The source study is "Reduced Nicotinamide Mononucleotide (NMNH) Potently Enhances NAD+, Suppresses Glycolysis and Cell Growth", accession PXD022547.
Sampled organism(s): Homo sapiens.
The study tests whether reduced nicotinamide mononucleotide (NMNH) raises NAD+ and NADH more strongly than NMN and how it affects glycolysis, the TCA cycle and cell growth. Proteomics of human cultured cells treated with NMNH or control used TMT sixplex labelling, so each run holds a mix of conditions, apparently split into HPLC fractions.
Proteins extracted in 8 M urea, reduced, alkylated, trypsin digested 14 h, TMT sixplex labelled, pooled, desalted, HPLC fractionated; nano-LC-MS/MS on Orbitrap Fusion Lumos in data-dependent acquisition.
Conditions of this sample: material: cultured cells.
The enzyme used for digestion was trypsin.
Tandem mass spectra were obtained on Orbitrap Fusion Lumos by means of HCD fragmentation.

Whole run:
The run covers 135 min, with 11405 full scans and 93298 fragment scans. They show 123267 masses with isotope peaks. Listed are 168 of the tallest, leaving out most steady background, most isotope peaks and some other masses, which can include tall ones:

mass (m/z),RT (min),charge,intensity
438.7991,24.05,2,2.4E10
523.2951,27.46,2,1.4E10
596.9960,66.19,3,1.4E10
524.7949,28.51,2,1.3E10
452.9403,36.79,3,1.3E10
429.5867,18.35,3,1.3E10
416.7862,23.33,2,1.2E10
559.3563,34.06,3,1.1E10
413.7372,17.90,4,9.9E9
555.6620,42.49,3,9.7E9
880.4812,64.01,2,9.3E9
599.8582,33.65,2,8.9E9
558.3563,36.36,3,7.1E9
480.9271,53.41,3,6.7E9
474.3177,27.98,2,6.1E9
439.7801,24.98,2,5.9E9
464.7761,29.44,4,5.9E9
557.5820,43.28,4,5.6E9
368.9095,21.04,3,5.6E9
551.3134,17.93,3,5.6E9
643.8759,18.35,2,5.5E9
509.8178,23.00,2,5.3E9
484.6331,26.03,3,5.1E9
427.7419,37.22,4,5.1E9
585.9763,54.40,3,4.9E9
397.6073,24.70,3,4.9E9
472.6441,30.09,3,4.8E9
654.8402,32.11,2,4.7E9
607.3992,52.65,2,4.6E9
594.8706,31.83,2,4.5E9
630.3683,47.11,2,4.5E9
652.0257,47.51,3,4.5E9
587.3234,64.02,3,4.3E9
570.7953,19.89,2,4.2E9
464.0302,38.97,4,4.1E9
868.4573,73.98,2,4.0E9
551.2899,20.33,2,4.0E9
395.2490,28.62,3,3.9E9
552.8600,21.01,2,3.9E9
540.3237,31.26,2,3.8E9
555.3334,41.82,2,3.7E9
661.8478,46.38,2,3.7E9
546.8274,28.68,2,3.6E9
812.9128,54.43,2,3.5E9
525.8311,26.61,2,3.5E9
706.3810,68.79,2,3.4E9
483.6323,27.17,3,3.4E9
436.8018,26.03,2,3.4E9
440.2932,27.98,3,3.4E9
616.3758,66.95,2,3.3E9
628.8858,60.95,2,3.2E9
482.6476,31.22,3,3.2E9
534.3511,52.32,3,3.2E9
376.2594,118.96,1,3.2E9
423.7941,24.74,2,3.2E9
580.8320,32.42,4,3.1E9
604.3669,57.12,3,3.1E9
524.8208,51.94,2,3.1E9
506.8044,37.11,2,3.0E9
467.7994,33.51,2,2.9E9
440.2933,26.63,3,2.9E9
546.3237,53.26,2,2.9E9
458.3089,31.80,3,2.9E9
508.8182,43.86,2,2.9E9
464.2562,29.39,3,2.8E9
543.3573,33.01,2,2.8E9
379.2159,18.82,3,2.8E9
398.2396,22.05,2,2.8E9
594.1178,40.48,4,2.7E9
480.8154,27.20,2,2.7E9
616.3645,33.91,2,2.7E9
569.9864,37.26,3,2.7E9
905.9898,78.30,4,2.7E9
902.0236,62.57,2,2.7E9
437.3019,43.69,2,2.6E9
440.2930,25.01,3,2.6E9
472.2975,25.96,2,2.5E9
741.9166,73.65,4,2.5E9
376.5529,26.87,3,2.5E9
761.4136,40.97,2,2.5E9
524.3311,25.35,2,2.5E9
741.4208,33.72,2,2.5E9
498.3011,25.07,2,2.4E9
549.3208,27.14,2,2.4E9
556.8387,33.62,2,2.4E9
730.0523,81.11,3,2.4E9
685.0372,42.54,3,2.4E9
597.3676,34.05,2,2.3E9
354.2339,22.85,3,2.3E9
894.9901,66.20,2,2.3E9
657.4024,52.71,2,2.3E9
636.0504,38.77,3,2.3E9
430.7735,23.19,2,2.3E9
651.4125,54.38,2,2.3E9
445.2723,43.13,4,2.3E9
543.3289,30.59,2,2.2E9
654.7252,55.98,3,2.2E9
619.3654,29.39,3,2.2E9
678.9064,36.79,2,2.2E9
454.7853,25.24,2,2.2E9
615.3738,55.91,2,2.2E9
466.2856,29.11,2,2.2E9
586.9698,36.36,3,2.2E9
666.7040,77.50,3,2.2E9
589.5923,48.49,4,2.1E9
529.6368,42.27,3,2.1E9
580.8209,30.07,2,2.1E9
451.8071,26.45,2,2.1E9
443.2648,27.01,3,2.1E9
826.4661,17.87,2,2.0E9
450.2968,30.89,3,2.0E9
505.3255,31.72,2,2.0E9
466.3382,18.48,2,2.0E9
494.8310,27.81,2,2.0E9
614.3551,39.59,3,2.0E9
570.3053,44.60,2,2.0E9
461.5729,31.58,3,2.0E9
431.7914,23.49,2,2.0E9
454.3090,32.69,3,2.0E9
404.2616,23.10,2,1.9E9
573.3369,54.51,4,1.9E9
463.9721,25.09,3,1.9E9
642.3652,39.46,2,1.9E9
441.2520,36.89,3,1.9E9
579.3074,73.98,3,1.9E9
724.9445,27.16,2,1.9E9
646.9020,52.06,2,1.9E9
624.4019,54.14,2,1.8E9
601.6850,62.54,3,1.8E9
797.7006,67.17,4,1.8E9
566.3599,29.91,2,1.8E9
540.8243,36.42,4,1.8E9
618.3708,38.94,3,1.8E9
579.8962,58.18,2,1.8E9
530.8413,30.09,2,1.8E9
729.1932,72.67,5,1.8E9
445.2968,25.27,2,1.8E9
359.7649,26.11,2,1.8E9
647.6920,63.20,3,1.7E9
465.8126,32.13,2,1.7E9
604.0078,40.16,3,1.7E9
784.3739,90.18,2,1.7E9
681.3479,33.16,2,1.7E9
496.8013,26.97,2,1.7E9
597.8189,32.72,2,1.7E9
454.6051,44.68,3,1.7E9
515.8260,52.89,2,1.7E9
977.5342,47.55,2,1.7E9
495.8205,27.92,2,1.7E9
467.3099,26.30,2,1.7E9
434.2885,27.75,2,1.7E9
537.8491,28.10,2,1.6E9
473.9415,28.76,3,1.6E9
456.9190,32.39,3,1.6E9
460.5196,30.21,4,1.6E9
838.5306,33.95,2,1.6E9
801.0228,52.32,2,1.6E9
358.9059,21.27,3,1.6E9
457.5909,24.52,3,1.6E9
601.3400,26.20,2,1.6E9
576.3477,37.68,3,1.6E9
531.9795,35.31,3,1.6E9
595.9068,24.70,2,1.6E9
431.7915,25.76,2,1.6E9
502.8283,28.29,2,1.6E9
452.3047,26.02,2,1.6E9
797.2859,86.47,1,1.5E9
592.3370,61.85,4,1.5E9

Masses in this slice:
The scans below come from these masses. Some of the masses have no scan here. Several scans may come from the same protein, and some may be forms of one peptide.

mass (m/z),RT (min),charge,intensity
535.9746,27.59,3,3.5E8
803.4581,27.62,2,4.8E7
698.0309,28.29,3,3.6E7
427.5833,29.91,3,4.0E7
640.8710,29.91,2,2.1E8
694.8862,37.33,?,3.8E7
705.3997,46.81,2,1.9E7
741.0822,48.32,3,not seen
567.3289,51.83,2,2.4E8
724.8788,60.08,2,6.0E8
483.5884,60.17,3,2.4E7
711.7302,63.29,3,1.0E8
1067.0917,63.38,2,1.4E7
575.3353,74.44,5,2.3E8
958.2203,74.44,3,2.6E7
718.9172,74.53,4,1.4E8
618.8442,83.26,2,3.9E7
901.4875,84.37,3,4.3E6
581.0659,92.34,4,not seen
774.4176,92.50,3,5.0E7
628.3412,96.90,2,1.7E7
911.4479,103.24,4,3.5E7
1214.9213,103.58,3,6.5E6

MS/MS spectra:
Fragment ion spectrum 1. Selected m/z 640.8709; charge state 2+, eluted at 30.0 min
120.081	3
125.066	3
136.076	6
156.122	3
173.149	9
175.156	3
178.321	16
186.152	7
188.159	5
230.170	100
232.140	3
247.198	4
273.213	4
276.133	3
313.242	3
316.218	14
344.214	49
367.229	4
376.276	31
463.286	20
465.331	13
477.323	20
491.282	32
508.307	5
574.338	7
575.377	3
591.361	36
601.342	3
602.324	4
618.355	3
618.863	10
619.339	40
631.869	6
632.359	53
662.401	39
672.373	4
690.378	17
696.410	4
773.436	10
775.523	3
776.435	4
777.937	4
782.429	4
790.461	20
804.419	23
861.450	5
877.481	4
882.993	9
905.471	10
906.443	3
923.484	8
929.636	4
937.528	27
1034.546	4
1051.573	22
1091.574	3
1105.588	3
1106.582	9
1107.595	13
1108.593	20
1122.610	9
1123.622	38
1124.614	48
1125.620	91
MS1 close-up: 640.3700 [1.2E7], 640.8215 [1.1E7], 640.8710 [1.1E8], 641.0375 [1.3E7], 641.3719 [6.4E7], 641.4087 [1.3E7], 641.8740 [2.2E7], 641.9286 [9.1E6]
Sequences that fit: {"[TMT6plex]-NFQANTK[TMT6plex]": "near certain, 99%"}
Annotation: 376.276 -> y1; 477.323 -> y2; 591.361 -> y3; 662.401 -> y4; 790.461 -> y5; 937.528 -> y6; 344.214 -> b1; 491.282 -> b2; 619.339 -> b3; 690.378 -> b4; 804.419 -> b5; 905.471 -> b6; 574.338 -> y3-NH3; 773.436 -> y5-NH3; 672.373 -> b4-H2O; 316.218 -> a1; 463.286 -> a2; 631.869 -> precursor-H2O^2+; 632.359 -> precursor-NH3^2+; 276.133 -> FQ internal; 120.081 -> imm F; 230.170 -> intact tag

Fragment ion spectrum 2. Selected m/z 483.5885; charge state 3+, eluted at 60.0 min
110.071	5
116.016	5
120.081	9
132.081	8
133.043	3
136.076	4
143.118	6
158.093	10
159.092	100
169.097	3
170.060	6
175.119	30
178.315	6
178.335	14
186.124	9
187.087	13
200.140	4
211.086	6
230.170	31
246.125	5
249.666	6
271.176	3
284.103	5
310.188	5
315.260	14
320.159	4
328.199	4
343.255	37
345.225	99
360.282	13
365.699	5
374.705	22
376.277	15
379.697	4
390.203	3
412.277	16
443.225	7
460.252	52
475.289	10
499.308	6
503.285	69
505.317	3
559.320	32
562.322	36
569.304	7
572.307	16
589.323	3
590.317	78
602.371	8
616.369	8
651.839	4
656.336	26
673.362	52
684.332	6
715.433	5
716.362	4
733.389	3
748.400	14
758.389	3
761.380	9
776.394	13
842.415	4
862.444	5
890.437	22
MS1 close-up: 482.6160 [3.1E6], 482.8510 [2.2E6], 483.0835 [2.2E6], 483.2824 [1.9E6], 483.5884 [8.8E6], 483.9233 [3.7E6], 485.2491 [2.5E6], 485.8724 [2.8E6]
Sequences that fit: {"[TMT6plex]-IC[Carbamidomethyl]SWNVDGLR": "near certain, 99%"}
Annotation: 175.119 -> y1; 345.225 -> y3; 460.252 -> y4; 559.320 -> y5; 673.362 -> y6; 343.255 -> b1; 503.285 -> b2; 590.317 -> b3; 776.394 -> b4; 890.437 -> b5; 158.093 -> y1-NH3; 271.176 -> y2-NH3; 328.199 -> y3-NH3; 443.225 -> y4-NH3; 656.336 -> y6-NH3; 842.415 -> y7-NH3; 572.307 -> b3-H2O; 758.389 -> b4-H2O; 315.260 -> a1; 475.289 -> a2; 562.322 -> a3; 748.400 -> a4; 862.444 -> a5; 133.043 -> imm C(cam); 159.092 -> imm W; 230.170 -> intact tag

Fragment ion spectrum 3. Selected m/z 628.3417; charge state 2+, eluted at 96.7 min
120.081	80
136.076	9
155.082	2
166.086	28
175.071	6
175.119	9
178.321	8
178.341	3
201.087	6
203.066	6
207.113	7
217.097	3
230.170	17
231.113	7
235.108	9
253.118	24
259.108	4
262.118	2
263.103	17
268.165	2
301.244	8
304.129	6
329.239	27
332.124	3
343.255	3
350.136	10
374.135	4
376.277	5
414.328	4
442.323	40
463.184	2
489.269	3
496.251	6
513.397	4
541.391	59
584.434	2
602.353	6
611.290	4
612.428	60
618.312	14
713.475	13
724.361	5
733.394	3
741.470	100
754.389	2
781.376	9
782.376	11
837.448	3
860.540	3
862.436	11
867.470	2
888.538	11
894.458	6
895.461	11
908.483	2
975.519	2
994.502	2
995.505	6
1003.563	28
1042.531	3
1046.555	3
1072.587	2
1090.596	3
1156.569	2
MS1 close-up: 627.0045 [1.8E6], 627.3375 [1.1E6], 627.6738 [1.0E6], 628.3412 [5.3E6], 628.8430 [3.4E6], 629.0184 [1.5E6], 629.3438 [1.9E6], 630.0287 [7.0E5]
Sequences that fit: {"[TMT6plex]-VIVAEFDSF": "near certain, 99%"}
Annotation: 166.086 -> y1; 253.118 -> y2; 329.239 -> b1; 442.323 -> b2; 541.391 -> b3; 612.428 -> b4; 741.470 -> b5; 888.538 -> b6; 1003.563 -> b7; 1090.596 -> b8; 235.108 -> y2-H2O; 350.136 -> y3-H2O; 1072.587 -> b8-H2O; 301.244 -> a1; 414.328 -> a2; 513.397 -> a3; 584.434 -> a4; 713.475 -> a5; 860.540 -> a6; 175.071 -> DS-CO internal; 201.087 -> AE internal; 203.066 -> DS internal; 263.103 -> FD internal; 463.184 -> AEFD internal; 120.081 -> imm F; 230.170 -> intact tag

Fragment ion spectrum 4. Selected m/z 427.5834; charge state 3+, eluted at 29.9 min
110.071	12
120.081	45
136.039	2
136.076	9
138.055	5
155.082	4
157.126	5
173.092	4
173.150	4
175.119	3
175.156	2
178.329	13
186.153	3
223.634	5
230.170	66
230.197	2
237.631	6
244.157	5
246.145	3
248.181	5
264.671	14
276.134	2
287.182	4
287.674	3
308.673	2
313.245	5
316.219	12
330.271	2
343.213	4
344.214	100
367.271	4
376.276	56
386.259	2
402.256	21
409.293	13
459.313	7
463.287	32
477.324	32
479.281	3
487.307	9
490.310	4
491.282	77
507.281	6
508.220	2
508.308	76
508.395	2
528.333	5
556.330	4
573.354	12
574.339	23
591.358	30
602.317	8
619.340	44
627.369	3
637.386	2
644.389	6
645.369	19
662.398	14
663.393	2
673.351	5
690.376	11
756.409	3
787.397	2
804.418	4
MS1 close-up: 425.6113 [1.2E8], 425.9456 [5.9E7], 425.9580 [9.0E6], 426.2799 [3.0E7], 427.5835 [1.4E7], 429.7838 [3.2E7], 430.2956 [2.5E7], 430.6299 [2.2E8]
Same neutral mass as scan 1, in a different charge state and at about the same time. The peaks in common include scan 1's b1, b2, b3, b4, b5, y1, y2 and y4.
Sequences that fit: {"[TMT6plex]-NFQANTK[TMT6plex]": "near certain, 99%"}
Annotation: 376.276 -> y1; 477.324 -> y2; 662.398 -> y4; 344.214 -> b1; 491.282 -> b2; 619.340 -> b3; 690.376 -> b4; 804.418 -> b5; 459.313 -> y2-H2O; 573.354 -> y3-H2O; 574.339 -> y3-NH3; 287.182 -> y3-H2O^2+; 287.674 -> y3-NH3^2+; 644.389 -> y4-H2O; 645.369 -> y4-NH3; 602.317 -> b3-NH3; 673.351 -> b4-NH3; 787.397 -> b5-NH3; 316.219 -> a1; 463.287 -> a2; 276.134 -> FQ internal; 120.081 -> imm F; 230.170 -> intact tag

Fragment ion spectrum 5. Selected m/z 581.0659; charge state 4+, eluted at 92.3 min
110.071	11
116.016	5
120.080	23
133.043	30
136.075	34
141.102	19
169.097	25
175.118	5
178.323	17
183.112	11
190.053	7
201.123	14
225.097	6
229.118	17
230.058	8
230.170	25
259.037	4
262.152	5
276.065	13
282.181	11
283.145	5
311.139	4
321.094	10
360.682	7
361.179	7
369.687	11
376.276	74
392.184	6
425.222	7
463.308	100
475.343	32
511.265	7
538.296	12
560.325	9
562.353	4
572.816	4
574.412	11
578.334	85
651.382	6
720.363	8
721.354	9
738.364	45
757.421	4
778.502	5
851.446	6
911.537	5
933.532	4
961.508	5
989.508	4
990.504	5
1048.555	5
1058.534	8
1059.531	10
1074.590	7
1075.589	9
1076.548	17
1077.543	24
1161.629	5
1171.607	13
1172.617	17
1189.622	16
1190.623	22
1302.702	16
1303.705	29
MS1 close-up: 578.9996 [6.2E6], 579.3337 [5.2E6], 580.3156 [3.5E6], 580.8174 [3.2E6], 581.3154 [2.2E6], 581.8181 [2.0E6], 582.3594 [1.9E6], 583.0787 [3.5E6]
Sequences that fit: {"LDYFLLSHSLLPALC[Carbamidomethyl]DSK[TMT6plex]": "near certain, 99%"}
Annotation: 376.276 -> y1; 463.308 -> y2; 578.334 -> y3; 738.364 -> y4; 369.687 -> y4^2+; 851.446 -> y5; 229.118 -> b2; 392.184 -> b3; 989.508 -> b8; 1076.548 -> b9; 1189.622 -> b10; 1302.702 -> b11; 560.325 -> y3-H2O; 360.682 -> y4-H2O^2+; 1058.534 -> b9-H2O; 1171.607 -> b10-H2O; 201.123 -> a2; 961.508 -> a8; 1161.629 -> a10; 141.102 -> PA-CO internal; 169.097 -> PA internal; 225.097 -> SH internal; 276.065 -> C[Carbamidomethyl]D internal; 282.181 -> LPA internal; 283.145 -> YF-CO internal; 311.139 -> YF internal; 110.071 -> imm H; 120.080 -> imm F; 133.043 -> imm C(cam); 136.075 -> imm Y; 230.170 -> intact tag; 1059.531 -> b9-H2O 13C; 1172.617 -> b10-H2O 13C; 1190.623 -> b10 13C

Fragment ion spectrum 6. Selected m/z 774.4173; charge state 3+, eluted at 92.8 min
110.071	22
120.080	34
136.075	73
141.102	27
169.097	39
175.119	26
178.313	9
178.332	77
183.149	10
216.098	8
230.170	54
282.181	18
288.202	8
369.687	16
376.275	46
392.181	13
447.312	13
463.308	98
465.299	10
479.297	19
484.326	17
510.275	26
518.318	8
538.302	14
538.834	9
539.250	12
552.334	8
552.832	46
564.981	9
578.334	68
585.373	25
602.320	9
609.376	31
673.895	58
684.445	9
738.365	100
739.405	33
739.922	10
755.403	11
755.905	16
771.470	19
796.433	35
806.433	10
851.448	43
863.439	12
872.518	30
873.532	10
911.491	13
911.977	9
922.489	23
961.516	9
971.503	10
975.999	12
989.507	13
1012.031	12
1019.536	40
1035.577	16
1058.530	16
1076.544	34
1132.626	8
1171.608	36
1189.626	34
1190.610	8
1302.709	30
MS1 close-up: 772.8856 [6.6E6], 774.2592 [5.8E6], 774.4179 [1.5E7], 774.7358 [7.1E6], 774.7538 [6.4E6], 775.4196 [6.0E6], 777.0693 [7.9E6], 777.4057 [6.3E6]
The same neutral mass as scan 5, at another charge and at about the same time. Recurring here: scan 5's b10, b11, y1, y2, y3, y4, y4^2+ and y5.
Sequences that fit: {"LDYFLLSHSLLPALC[Carbamidomethyl]DSK[TMT6plex]": "near certain, 99%"}
Annotation: 376.275 -> y1; 463.308 -> y2; 578.334 -> y3; 738.365 -> y4; 369.687 -> y4^2+; 851.448 -> y5; 922.489 -> y6; 1019.536 -> y7; 510.275 -> y7^2+; 1132.626 -> y8; 392.181 -> b3; 539.250 -> b4; 989.507 -> b8; 1076.544 -> b9; 1189.626 -> b10; 1302.709 -> b11; 971.503 -> b8-H2O; 1058.530 -> b9-H2O; 1171.608 -> b10-H2O; 961.516 -> a8; 141.102 -> PA-CO internal; 169.097 -> PA internal; 282.181 -> LPA internal; 110.071 -> imm H; 120.080 -> imm F; 136.075 -> imm Y; 230.170 -> intact tag

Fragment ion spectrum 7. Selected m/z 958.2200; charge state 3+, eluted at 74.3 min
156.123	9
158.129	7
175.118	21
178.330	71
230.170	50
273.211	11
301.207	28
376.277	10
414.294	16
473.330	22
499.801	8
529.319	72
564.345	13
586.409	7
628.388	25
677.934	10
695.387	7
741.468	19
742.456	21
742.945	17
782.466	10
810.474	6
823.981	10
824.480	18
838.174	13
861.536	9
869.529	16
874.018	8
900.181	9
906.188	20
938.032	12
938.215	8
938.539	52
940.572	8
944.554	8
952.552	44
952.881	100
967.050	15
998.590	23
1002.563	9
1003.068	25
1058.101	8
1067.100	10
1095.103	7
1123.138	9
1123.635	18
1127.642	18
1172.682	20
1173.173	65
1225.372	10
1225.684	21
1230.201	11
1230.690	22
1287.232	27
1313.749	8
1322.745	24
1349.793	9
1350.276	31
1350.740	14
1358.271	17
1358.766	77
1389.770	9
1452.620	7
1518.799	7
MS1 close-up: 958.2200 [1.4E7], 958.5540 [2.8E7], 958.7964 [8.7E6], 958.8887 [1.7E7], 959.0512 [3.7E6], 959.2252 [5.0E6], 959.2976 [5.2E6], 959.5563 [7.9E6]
Sequences that fit: {"[TMT6plex]-ALDVIQAGK[TMT6plex]EYVEHTVK[TMT6plex]ER": "near certain, 99%"}
Annotation: 175.118 -> y1; 861.536 -> y5; 998.590 -> y6; 499.801 -> y6^2+; 1127.642 -> y7; 1389.770 -> y9; 695.387 -> y9^2+; 1518.799 -> y10; 938.539 -> y11^2+; 967.050 -> y12^2+; 1002.563 -> y13^2+; 1123.138 -> y15^2+; 1172.682 -> y16^2+; 1230.201 -> y17^2+; 301.207 -> b1; 414.294 -> b2; 529.319 -> b3; 628.388 -> b4; 741.468 -> b5; 869.529 -> b6; 940.572 -> b7; 677.934 -> b9^2+; 742.456 -> b10^2+; 823.981 -> b11^2+; 938.032 -> b13^2+; 1349.793 -> b18^2+; 1058.101 -> y14-NH3^2+; 273.211 -> a1; 952.552 -> precursor-NH3^3+; 230.170 -> intact tag; 824.480 -> b11^2+ 13C; 952.881 -> precursor-NH3^3+ 13C; 1123.635 -> y15^2+ 13C

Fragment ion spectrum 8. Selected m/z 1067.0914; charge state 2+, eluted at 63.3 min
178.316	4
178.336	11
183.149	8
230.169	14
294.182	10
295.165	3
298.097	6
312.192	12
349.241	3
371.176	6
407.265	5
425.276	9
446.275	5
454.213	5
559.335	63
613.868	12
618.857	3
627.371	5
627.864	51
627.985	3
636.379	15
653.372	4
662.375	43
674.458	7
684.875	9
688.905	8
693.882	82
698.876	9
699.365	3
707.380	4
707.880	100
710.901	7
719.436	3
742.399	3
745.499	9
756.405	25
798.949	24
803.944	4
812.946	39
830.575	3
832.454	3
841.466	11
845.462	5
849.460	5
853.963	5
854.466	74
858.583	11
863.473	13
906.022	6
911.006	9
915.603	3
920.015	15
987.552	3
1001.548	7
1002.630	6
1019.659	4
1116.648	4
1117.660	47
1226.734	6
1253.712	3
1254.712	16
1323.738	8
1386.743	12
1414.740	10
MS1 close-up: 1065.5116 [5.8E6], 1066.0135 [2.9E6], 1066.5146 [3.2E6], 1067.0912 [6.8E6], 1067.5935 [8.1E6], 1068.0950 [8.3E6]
Sequences that fit: {"[TMT6plex]-SK[TMT6plex]ALGSDHC[Carbamidomethyl]PITLYL": "near certain, 99%"}
Annotation: 295.165 -> y2; 719.436 -> y6; 674.458 -> b2; 745.499 -> b3; 858.583 -> b4; 915.603 -> b5; 1002.630 -> b6; 1117.660 -> b7; 559.335 -> b7^2+; 1254.712 -> b8; 627.864 -> b8^2+; 1414.740 -> b9; 707.880 -> b9^2+; 756.405 -> b10^2+; 812.946 -> b11^2+; 863.473 -> b12^2+; 920.015 -> b13^2+; 1001.548 -> b14^2+; 618.857 -> b8-H2O^2+; 698.876 -> b9-H2O^2+; 699.365 -> b9-NH3^2+; 803.944 -> b11-H2O^2+; 854.466 -> b12-H2O^2+; 911.006 -> b13-H2O^2+; 1226.734 -> a8; 294.182 -> PIT-H2O internal; 298.097 -> HC[Carbamidomethyl] internal; 312.192 -> PIT internal; 371.176 -> C[Carbamidomethyl]PI internal; 425.276 -> PITL internal; 230.169 -> intact tag

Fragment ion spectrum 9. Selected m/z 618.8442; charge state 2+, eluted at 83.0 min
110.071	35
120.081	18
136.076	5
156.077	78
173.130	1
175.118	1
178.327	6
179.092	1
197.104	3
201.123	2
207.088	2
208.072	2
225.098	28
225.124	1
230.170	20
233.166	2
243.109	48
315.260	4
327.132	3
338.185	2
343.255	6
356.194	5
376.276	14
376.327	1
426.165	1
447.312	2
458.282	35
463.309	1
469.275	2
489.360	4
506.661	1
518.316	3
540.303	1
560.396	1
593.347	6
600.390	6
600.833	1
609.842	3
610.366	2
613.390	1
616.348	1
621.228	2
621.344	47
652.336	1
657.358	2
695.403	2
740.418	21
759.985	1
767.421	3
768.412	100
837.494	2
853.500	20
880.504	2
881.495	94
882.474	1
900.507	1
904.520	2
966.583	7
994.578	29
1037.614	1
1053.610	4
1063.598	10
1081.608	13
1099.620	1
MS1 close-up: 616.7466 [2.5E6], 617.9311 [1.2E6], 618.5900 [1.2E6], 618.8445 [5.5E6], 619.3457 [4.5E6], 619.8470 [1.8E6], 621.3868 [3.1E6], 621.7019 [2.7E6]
Sequences that fit: {"[TMT6plex]-LDYFLLSH": "near certain, 99%"}
Annotation: 156.077 -> y1; 243.109 -> y2; 356.194 -> y3; 469.275 -> y4; 616.348 -> y5; 343.255 -> b1; 458.282 -> b2; 621.344 -> b3; 768.412 -> b4; 881.495 -> b5; 994.578 -> b6; 1081.608 -> b7; 225.098 -> y2-H2O; 338.185 -> y3-H2O; 1063.598 -> b7-H2O; 315.260 -> a1; 593.347 -> a3; 740.418 -> a4; 853.500 -> a5; 966.583 -> a6; 609.842 -> precursor-H2O^2+; 173.130 -> LS-CO internal; 201.123 -> LS internal; 426.165 -> DYF internal; 110.071 -> imm H; 120.081 -> imm F; 136.076 -> imm Y; 230.170 -> intact tag

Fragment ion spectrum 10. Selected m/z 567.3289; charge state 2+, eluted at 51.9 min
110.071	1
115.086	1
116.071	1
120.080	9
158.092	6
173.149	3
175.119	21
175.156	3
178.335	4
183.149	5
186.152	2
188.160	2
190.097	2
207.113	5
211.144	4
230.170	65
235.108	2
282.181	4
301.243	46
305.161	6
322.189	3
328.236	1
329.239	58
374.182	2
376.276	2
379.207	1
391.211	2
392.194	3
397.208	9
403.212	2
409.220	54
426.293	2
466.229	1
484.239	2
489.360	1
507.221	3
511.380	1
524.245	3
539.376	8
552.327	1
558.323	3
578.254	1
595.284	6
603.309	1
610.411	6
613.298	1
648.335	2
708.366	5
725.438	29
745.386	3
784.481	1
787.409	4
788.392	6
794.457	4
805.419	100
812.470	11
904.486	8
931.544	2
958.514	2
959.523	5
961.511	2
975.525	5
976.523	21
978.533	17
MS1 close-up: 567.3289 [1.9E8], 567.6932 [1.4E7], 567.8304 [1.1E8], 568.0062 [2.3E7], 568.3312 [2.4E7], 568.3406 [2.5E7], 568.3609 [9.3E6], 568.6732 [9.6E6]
Sequences that fit: {"[TMT6plex]-VPLADSFR": "near certain, 99%"}
Annotation: 175.119 -> y1; 322.189 -> y2; 409.220 -> y3; 524.245 -> y4; 595.284 -> y5; 708.366 -> y6; 805.419 -> y7; 403.212 -> y7^2+; 329.239 -> b1; 426.293 -> b2; 539.376 -> b3; 610.411 -> b4; 725.438 -> b5; 812.470 -> b6; 158.092 -> y1-NH3; 305.161 -> y2-NH3; 391.211 -> y3-H2O; 392.194 -> y3-NH3; 507.221 -> y4-NH3; 578.254 -> y5-NH3; 787.409 -> y7-H2O; 788.392 -> y7-NH3; 794.457 -> b6-H2O; 301.243 -> a1; 511.380 -> a3; 558.323 -> precursor-H2O^2+; 183.149 -> PL-CO internal; 207.113 -> SF-CO internal; 211.144 -> PL internal; 235.108 -> SF internal; 282.181 -> PLA internal; 397.208 -> PLAD internal; 484.239 -> PLADS internal; 120.080 -> imm F; 230.170 -> intact tag

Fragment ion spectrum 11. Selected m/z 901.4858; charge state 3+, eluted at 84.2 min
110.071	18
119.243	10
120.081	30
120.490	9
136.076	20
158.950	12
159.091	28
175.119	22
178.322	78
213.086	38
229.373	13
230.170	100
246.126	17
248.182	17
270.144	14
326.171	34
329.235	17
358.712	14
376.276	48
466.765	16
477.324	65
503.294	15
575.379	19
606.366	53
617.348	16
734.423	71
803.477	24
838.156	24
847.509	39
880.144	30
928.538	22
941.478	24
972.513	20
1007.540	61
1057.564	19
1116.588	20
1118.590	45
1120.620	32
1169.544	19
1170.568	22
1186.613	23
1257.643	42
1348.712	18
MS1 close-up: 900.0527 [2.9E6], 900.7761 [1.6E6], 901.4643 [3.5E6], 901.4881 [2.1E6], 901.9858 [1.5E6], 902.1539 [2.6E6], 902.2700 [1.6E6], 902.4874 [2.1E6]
Sequences that fit: {"GLDWVK[TMT6plex]EEAPDILC[Carbamidomethyl]LQETK[TMT6plex]": "near certain, 99%"}
Annotation: 376.276 -> y1; 477.324 -> y2; 606.366 -> y3; 734.423 -> y4; 847.509 -> y5; 1007.540 -> y6; 1120.620 -> y7; 617.348 -> y8^2+; 1348.712 -> y9; 928.538 -> b6; 1186.613 -> b8; 1257.643 -> b9; 358.712 -> y4-H2O^2+; 1057.564 -> y14-H2O^2+; 213.086 -> PD internal; 326.171 -> PDI internal; 159.091 -> imm W; 230.170 -> intact tag

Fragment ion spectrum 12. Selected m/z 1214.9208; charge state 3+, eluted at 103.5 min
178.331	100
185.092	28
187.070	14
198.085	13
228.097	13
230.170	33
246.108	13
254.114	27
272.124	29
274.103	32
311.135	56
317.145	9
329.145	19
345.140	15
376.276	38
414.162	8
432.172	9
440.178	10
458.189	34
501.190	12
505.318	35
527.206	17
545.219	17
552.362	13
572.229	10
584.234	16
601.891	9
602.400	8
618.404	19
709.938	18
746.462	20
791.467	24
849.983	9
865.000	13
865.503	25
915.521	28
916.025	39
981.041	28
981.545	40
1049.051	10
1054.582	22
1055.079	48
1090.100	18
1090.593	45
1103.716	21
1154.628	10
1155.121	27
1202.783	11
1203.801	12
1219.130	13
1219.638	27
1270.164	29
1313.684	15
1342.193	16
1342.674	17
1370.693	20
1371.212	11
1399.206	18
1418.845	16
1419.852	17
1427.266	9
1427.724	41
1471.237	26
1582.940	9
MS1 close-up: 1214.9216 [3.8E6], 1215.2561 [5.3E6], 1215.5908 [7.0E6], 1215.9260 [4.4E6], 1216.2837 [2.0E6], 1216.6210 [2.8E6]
Sequences that fit: {"[Acetyl]-AASGESGTSGGGGSTEEAFMTFYSEVK[TMT6plex]QIEK[TMT6plex]": "near certain, 99%"}
Annotation: 376.276 -> y1; 505.318 -> y2; 618.404 -> y3; 746.462 -> y4; 1103.716 -> y5; 552.362 -> y5^2+; 1202.783 -> y6; 601.891 -> y6^2+; 1418.845 -> y8; 709.938 -> y8^2+; 791.467 -> y9^2+; 865.000 -> y10^2+; 915.521 -> y11^2+; 981.041 -> y12^2+; 1054.582 -> y13^2+; 1090.100 -> y14^2+; 1154.628 -> y15^2+; 1219.130 -> y16^2+; 185.092 -> b2; 272.124 -> b3; 329.145 -> b4; 458.189 -> b5; 545.219 -> b6; 254.114 -> b3-H2O; 311.135 -> b4-H2O; 440.178 -> b5-H2O; 527.206 -> b6-H2O; 584.234 -> b7-H2O; 187.070 -> GE internal; 228.097 -> SGT-H2O internal; 246.108 -> SGT internal; 274.103 -> SGE internal; 345.140 -> ASGE internal; 230.170 -> intact tag; 865.503 -> y10^2+ 13C; 916.025 -> y11^2+ 13C; 981.545 -> y12^2+ 13C; 1055.079 -> y13^2+ 13C; 1090.593 -> y14^2+ 13C; 1155.121 -> y15^2+ 13C; 1219.638 -> y16^2+ 13C; 1419.852 -> y8 13C

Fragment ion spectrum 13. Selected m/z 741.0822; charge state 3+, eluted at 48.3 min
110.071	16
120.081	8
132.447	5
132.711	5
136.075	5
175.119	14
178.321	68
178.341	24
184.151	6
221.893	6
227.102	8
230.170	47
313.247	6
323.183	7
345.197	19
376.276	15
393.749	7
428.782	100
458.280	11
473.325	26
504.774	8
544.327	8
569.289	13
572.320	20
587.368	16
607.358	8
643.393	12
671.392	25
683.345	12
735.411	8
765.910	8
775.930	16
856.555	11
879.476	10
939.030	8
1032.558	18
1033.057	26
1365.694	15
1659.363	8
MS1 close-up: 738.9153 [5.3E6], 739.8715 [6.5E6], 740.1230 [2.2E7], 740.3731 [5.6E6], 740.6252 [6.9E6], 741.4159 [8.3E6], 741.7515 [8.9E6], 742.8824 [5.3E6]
Sequences that fit: {"[TMT6plex]-DLNVAHEEIDLRNPK[TMT6plex]": "near certain, 99%"}
Annotation: 376.276 -> y1; 473.325 -> y2; 587.368 -> y3; 856.555 -> y5; 428.782 -> y5^2+; 607.358 -> y8^2+; 775.930 -> y11^2+; 939.030 -> y14^2+; 345.197 -> b1; 458.280 -> b2; 572.320 -> b3; 671.392 -> b4; 504.774 -> b7^2+; 569.289 -> b8^2+; 1365.694 -> b10; 683.345 -> b10^2+; 544.327 -> a3; 643.393 -> a4; 735.411 -> precursor-NH3^3+; 110.071 -> imm H; 230.170 -> intact tag

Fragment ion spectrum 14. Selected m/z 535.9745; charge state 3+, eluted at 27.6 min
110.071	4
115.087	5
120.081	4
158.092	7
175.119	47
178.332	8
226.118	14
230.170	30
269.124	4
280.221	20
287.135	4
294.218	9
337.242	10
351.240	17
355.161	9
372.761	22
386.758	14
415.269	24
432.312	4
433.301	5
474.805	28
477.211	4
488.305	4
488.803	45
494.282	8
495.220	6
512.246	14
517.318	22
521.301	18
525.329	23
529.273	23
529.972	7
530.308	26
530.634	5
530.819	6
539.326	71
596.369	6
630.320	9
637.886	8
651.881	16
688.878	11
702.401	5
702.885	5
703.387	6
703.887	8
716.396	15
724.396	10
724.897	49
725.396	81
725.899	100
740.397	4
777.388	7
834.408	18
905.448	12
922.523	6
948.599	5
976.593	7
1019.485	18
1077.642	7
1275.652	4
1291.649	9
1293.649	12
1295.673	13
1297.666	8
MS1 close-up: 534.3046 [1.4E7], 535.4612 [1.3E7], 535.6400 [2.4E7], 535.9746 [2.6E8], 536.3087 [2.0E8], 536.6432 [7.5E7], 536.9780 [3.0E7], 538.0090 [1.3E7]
Sequences that fit: {"[TMT6plex]-K[TMT6plex]NAGFTPQER": "near certain, 99%"}
Annotation: 175.119 -> y1; 529.273 -> y4; 630.320 -> y5; 777.388 -> y6; 834.408 -> y7; 905.448 -> y8; 1019.485 -> y9; 294.218 -> b1^2+; 351.240 -> b2^2+; 386.758 -> b3^2+; 415.269 -> b4^2+; 976.593 -> b5; 488.803 -> b5^2+; 1077.642 -> b6; 539.326 -> b6^2+; 651.881 -> b8^2+; 158.092 -> y1-NH3; 287.135 -> y2-NH3; 512.246 -> y4-NH3; 948.599 -> a5; 529.972 -> precursor-H2O^3+; 226.118 -> PQ internal; 355.161 -> PQE internal; 120.081 -> imm F; 230.170 -> intact tag

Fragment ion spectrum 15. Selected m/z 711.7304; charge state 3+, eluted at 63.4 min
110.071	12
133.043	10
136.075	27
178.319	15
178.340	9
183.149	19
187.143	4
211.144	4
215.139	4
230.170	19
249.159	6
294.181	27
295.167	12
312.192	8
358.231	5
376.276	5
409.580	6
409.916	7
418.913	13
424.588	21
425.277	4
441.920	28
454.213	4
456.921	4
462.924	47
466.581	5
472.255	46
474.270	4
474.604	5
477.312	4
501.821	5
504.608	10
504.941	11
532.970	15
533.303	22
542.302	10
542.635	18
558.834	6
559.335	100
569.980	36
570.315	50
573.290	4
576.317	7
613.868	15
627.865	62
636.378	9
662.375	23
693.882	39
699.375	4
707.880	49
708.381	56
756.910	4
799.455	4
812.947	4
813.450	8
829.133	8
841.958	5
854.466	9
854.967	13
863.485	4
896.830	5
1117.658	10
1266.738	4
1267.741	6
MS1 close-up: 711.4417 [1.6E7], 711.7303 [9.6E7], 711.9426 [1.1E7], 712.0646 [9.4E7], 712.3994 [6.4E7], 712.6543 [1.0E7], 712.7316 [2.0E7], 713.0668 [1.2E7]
The same neutral mass as scan 8, in a different charge state and at about the same time. The peaks in common include scan 8's b7, b7^2+, b8^2+, b9^2+, b11^2+ and y2.
Sequences that fit: {"[TMT6plex]-SK[TMT6plex]ALGSDHC[Carbamidomethyl]PITLYL": "near certain, 99%"}
Annotation: 295.167 -> y2; 501.821 -> b6^2+; 1117.658 -> b7; 559.335 -> b7^2+; 627.865 -> b8^2+; 707.880 -> b9^2+; 812.947 -> b11^2+; 699.375 -> b9-NH3^2+; 854.466 -> b12-H2O^2+; 854.967 -> b12-NH3^2+; 294.181 -> PIT-H2O internal; 312.192 -> PIT internal; 425.277 -> PITL internal; 110.071 -> imm H; 133.043 -> imm C(cam); 136.075 -> imm Y; 230.170 -> intact tag; 708.381 -> b9^2+ 13C

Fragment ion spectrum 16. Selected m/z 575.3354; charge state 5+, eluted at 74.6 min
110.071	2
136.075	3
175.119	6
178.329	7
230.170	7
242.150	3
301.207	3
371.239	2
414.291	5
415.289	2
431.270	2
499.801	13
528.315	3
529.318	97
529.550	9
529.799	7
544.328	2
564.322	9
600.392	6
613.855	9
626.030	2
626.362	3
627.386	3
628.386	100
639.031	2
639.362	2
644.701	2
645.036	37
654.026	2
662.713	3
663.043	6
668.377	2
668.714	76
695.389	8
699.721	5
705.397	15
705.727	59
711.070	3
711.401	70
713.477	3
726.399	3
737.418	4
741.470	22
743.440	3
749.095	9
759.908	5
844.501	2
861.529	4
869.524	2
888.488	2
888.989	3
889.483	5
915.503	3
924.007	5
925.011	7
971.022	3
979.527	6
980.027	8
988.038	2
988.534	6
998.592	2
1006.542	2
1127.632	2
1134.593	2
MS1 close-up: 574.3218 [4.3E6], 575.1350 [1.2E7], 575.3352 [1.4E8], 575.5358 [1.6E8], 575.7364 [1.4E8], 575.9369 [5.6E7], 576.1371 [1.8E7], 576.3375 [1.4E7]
The same neutral mass as scan 7, in a different charge state and at about the same time. Shared peaks include scan 7's b5, b6, y1, y5, y6, y6^2+, y7 and y9^2+.
Sequences that fit: {"[TMT6plex]-ALDVIQAGK[TMT6plex]EYVEHTVK[TMT6plex]ER": "near certain, 99%"}
Annotation: 175.119 -> y1; 861.529 -> y5; 431.270 -> y5^2+; 998.592 -> y6; 499.801 -> y6^2+; 1127.632 -> y7; 564.322 -> y7^2+; 613.855 -> y8^2+; 695.389 -> y9^2+; 759.908 -> y10^2+; 626.030 -> y11^3+; 645.036 -> y12^3+; 668.714 -> y13^3+; 711.401 -> y14^3+; 749.095 -> y15^3+; 301.207 -> b1; 414.291 -> b2; 529.318 -> b3; 628.386 -> b4; 741.470 -> b5; 869.524 -> b6; 844.501 -> y5-NH3; 600.392 -> a4; 713.477 -> a5; 242.150 -> IQ internal; 415.289 -> GK[TMT6plex] internal; 544.328 -> GK[TMT6plex]E internal; 110.071 -> imm H; 136.075 -> imm Y; 230.170 -> intact tag; 626.362 -> y11^3+ 13C

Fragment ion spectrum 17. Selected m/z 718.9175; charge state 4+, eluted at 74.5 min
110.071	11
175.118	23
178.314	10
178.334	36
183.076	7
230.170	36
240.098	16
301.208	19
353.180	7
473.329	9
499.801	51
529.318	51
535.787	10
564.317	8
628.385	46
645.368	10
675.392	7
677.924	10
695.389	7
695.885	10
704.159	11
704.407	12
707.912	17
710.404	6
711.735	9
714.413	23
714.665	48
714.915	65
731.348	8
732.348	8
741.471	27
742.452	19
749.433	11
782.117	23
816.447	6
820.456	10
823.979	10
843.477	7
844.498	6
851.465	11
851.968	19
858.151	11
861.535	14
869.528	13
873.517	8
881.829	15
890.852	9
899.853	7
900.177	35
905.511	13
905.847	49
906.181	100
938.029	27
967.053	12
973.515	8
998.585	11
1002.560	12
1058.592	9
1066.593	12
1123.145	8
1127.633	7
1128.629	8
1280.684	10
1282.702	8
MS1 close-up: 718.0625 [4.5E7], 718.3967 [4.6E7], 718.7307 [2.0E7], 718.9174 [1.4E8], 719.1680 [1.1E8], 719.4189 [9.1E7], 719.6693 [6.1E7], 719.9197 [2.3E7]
The same neutral mass as scan 16, in a different charge state and at about the same time. Recurring here: scan 16's b6, y1, y5, y6, y6^2+, y7, y7^2+ and y9^2+.
Sequences that fit: {"[TMT6plex]-ALDVIQAGK[TMT6plex]EYVEHTVK[TMT6plex]ER": "near certain, 99%"}
Annotation: 175.118 -> y1; 861.535 -> y5; 998.585 -> y6; 499.801 -> y6^2+; 1127.633 -> y7; 564.317 -> y7^2+; 695.389 -> y9^2+; 967.053 -> y12^2+; 1002.560 -> y13^2+; 1066.593 -> y14^2+; 1123.145 -> y15^2+; 782.117 -> y16^3+; 820.456 -> y17^3+; 858.151 -> y18^3+; 301.208 -> b1; 529.318 -> b3; 628.385 -> b4; 741.471 -> b5; 869.528 -> b6; 677.924 -> b9^2+; 742.452 -> b10^2+; 823.979 -> b11^2+; 873.517 -> b12^2+; 938.029 -> b13^2+; 900.177 -> b18^3+; 844.498 -> y5-NH3; 714.413 -> precursor-H2O^4+; 714.665 -> precursor-NH3^4+; 749.433 -> K[TMT6plex]EYV internal; 110.071 -> imm H; 230.170 -> intact tag; 695.885 -> y9^2+ 13C; 714.915 -> precursor-NH3^4+ 13C; 1128.629 -> y7 13C

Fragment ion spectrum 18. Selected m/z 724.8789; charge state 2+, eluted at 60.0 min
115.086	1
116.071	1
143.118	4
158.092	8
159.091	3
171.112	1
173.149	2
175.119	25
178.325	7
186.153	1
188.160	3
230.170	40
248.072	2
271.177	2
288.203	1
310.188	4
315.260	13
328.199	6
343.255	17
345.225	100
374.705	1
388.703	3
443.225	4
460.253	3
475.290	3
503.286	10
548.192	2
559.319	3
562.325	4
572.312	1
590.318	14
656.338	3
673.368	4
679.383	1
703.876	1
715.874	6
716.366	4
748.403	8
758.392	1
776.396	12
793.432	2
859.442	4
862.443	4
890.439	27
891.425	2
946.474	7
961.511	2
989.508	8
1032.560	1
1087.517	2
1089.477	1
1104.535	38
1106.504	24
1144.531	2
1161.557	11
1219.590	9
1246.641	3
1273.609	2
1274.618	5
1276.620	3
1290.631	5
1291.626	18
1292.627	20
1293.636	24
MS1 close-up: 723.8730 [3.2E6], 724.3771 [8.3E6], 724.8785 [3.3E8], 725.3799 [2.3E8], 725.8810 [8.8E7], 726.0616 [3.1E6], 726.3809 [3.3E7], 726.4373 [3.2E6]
Same neutral mass as scan 2, in a different charge state and at about the same time. Shared peaks include that scan's b3, b4, b5, y1, y3, y4, y5 and y6.
Sequences that fit: {"[TMT6plex]-IC[Carbamidomethyl]SWNVDGLR": "near certain, 99%"}
Annotation: 175.119 -> y1; 288.203 -> y2; 345.225 -> y3; 460.253 -> y4; 559.319 -> y5; 673.368 -> y6; 859.442 -> y7; 946.474 -> y8; 1106.504 -> y9; 343.255 -> b1; 503.286 -> b2; 590.318 -> b3; 776.396 -> b4; 890.439 -> b5; 989.508 -> b6; 1104.535 -> b7; 1161.557 -> b8; 158.092 -> y1-NH3; 271.177 -> y2-NH3; 328.199 -> y3-NH3; 443.225 -> y4-NH3; 656.338 -> y6-NH3; 1089.477 -> y9-NH3; 572.312 -> b3-H2O; 758.392 -> b4-H2O; 1087.517 -> b7-NH3; 1144.531 -> b8-NH3; 315.260 -> a1; 475.290 -> a2; 562.325 -> a3; 748.403 -> a4; 862.443 -> a5; 961.511 -> a6; 715.874 -> precursor-H2O^2+; 716.366 -> precursor-NH3^2+; 143.118 -> GL-CO internal; 171.112 -> GL internal; 248.072 -> C[Carbamidomethyl]S internal; 548.192 -> C[Carbamidomethyl]SWN internal; 159.091 -> imm W; 230.170 -> intact tag

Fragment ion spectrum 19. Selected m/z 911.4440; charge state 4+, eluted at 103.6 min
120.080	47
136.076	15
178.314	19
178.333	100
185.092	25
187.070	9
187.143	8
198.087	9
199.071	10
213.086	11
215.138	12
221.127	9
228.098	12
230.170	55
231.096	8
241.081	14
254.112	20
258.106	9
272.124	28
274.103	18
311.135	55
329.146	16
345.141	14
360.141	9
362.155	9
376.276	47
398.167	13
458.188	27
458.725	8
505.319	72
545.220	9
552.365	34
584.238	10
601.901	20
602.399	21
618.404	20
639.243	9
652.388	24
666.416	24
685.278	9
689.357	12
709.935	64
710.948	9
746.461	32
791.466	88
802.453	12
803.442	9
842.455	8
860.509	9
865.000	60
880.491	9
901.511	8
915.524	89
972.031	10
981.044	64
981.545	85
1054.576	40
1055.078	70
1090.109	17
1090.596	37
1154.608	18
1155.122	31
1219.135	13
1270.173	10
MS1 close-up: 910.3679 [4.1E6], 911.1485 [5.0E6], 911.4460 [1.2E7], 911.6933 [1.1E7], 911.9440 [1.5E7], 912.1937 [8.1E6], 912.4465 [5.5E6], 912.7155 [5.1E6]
The same neutral mass as scan 12, at another charge and at about the same time. Recurring here: that scan's y8^2+, y9^2+, y10^2+, y11^2+, y12^2+, y13^2+, y15^2+ and y16^2+.
Sequences that fit: {"[Acetyl]-AASGESGTSGGGGSTEEAFMTFYSEVK[TMT6plex]QIEK[TMT6plex]": "near certain, 99%"}
Annotation: 376.276 -> y1; 505.319 -> y2; 618.404 -> y3; 746.461 -> y4; 552.365 -> y5^2+; 601.901 -> y6^2+; 666.416 -> y7^2+; 709.935 -> y8^2+; 791.466 -> y9^2+; 865.000 -> y10^2+; 915.524 -> y11^2+; 981.044 -> y12^2+; 1054.576 -> y13^2+; 1154.608 -> y15^2+; 1219.135 -> y16^2+; 185.092 -> b2; 272.124 -> b3; 329.146 -> b4; 458.188 -> b5; 545.220 -> b6; 972.031 -> y12-H2O^2+; 254.112 -> b3-H2O; 311.135 -> b4-H2O; 685.278 -> b8-H2O; 187.070 -> GE internal; 213.086 -> TE-H2O internal; 231.096 -> TE internal; 274.103 -> SGE internal; 345.141 -> ASGE internal; 360.141 -> TEE internal; 120.080 -> imm F; 136.076 -> imm Y; 230.170 -> intact tag; 602.399 -> y6^2+ 13C; 981.545 -> y12^2+ 13C; 1055.078 -> y13^2+ 13C

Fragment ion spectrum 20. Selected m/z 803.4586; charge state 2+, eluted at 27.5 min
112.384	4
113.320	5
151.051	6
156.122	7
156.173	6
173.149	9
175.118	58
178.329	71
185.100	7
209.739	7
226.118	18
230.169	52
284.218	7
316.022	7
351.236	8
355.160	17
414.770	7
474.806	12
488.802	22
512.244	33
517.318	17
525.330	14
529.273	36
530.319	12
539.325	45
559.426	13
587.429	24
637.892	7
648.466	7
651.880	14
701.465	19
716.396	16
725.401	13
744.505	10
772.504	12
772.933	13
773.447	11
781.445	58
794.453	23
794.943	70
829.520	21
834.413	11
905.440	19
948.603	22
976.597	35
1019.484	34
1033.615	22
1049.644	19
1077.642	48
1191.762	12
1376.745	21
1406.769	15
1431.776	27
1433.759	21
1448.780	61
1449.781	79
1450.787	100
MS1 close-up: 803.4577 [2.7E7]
Same neutral mass as scan 14, in a different charge state and at about the same time. Recurring here: scan 14's b6, b6^2+, b8^2+, y1, y4, y7, y8 and y9.
Sequences that fit: {"[TMT6plex]-K[TMT6plex]NAGFTPQER": "near certain, 99%"}
Annotation: 175.118 -> y1; 529.273 -> y4; 834.413 -> y7; 905.440 -> y8; 1019.484 -> y9; 587.429 -> b1; 701.465 -> b2; 772.504 -> b3; 829.520 -> b4; 976.597 -> b5; 488.802 -> b5^2+; 1077.642 -> b6; 539.325 -> b6^2+; 651.880 -> b8^2+; 1431.776 -> b9; 716.396 -> b9^2+; 512.244 -> y4-NH3; 530.319 -> b6-H2O^2+; 559.426 -> a1; 744.505 -> a3; 948.603 -> a5; 1049.644 -> a6; 794.453 -> precursor-H2O^2+; 794.943 -> precursor-NH3^2+; 226.118 -> PQ internal; 355.160 -> PQE internal; 230.169 -> intact tag

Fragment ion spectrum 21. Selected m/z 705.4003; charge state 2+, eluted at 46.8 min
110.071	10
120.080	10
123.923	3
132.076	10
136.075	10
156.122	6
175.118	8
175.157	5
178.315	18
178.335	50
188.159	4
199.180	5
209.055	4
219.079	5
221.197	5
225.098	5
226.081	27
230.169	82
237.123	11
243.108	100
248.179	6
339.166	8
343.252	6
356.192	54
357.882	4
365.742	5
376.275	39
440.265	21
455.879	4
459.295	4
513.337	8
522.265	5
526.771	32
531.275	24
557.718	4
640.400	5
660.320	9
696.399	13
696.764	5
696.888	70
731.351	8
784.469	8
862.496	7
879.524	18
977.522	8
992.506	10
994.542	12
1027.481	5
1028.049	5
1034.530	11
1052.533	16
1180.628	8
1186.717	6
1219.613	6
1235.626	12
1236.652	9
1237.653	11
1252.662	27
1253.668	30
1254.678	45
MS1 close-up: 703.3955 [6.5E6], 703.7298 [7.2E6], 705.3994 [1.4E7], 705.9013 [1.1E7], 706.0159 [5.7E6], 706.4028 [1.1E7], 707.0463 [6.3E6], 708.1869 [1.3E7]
Sequences that fit: {"[TMT6plex]-WDEAFRK[TMT6plex]": "very likely, 95%"}
Annotation: 376.275 -> y1; 879.524 -> y5; 440.265 -> y5^2+; 994.542 -> y6; 531.275 -> b2; 660.320 -> b3; 731.351 -> b4; 1034.530 -> b6; 862.496 -> y5-NH3; 977.522 -> y6-NH3; 696.399 -> precursor-H2O^2+; 696.888 -> precursor-NH3^2+; 120.080 -> imm F; 230.169 -> intact tag

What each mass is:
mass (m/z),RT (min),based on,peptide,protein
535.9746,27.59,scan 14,[TMT6plex]-K[TMT6plex]NAGFTPQER,APEX1
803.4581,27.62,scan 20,[TMT6plex]-K[TMT6plex]NAGFTPQER,APEX1
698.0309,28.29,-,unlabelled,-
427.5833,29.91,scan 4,[TMT6plex]-NFQANTK[TMT6plex],DNAJC8
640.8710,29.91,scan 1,[TMT6plex]-NFQANTK[TMT6plex],DNAJC8
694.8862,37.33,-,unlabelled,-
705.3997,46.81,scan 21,[TMT6plex]-WDEAFRK[TMT6plex],APEX1
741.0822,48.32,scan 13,[TMT6plex]-DLNVAHEEIDLRNPK[TMT6plex],APEX1
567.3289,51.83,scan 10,[TMT6plex]-VPLADSFR,APEX1
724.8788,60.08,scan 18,[TMT6plex]-IC[Carbamidomethyl]SWNVDGLR,APEX1
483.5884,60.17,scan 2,[TMT6plex]-IC[Carbamidomethyl]SWNVDGLR,APEX1
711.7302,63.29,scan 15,[TMT6plex]-SK[TMT6plex]ALGSDHC[Carbamidomethyl]PITLYL,APEX1
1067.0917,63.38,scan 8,[TMT6plex]-SK[TMT6plex]ALGSDHC[Carbamidomethyl]PITLYL,APEX1
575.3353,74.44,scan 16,[TMT6plex]-ALDVIQAGK[TMT6plex]EYVEHTVK[TMT6plex]ER,DNAJC8
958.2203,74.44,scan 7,[TMT6plex]-ALDVIQAGK[TMT6plex]EYVEHTVK[TMT6plex]ER,DNAJC8
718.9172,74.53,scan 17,[TMT6plex]-ALDVIQAGK[TMT6plex]EYVEHTVK[TMT6plex]ER,DNAJC8
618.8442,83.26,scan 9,[TMT6plex]-LDYFLLSH,APEX1
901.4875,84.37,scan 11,GLDWVK[TMT6plex]EEAPDILC[Carbamidomethyl]LQETK[TMT6plex],APEX1
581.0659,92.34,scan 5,LDYFLLSHSLLPALC[Carbamidomethyl]DSK[TMT6plex],APEX1
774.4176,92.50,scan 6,LDYFLLSHSLLPALC[Carbamidomethyl]DSK[TMT6plex],APEX1
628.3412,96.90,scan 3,[TMT6plex]-VIVAEFDSF,APEX1
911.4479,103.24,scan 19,[Acetyl]-AASGESGTSGGGGSTEEAFMTFYSEVK[TMT6plex]QIEK[TMT6plex],DNAJC8
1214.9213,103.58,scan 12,[Acetyl]-AASGESGTSGGGGSTEEAFMTFYSEVK[TMT6plex]QIEK[TMT6plex],DNAJC8

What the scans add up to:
- Scans 1, 4, 7, 12, 16, 17 and 19: 3 peptides of DnaJ homolog subfamily C member 8 (DNAJC8, O75937). These scans cover residues 2-32, 119-137 and 225-231 of its 253 residues.
- Scans 2, 3, 5, 6, 8, 9, 10, 11, 13, 14, 15, 18, 20 and 21: 10 peptides of DNA repair nuclease/redox regulator APEX1 (APEX1, P27695). These scans cover residues 64-73, 80-98, 157-165, 188-194, 210-224, 228-237, 247-254, 282-299 and 302-316 of its 318 residues.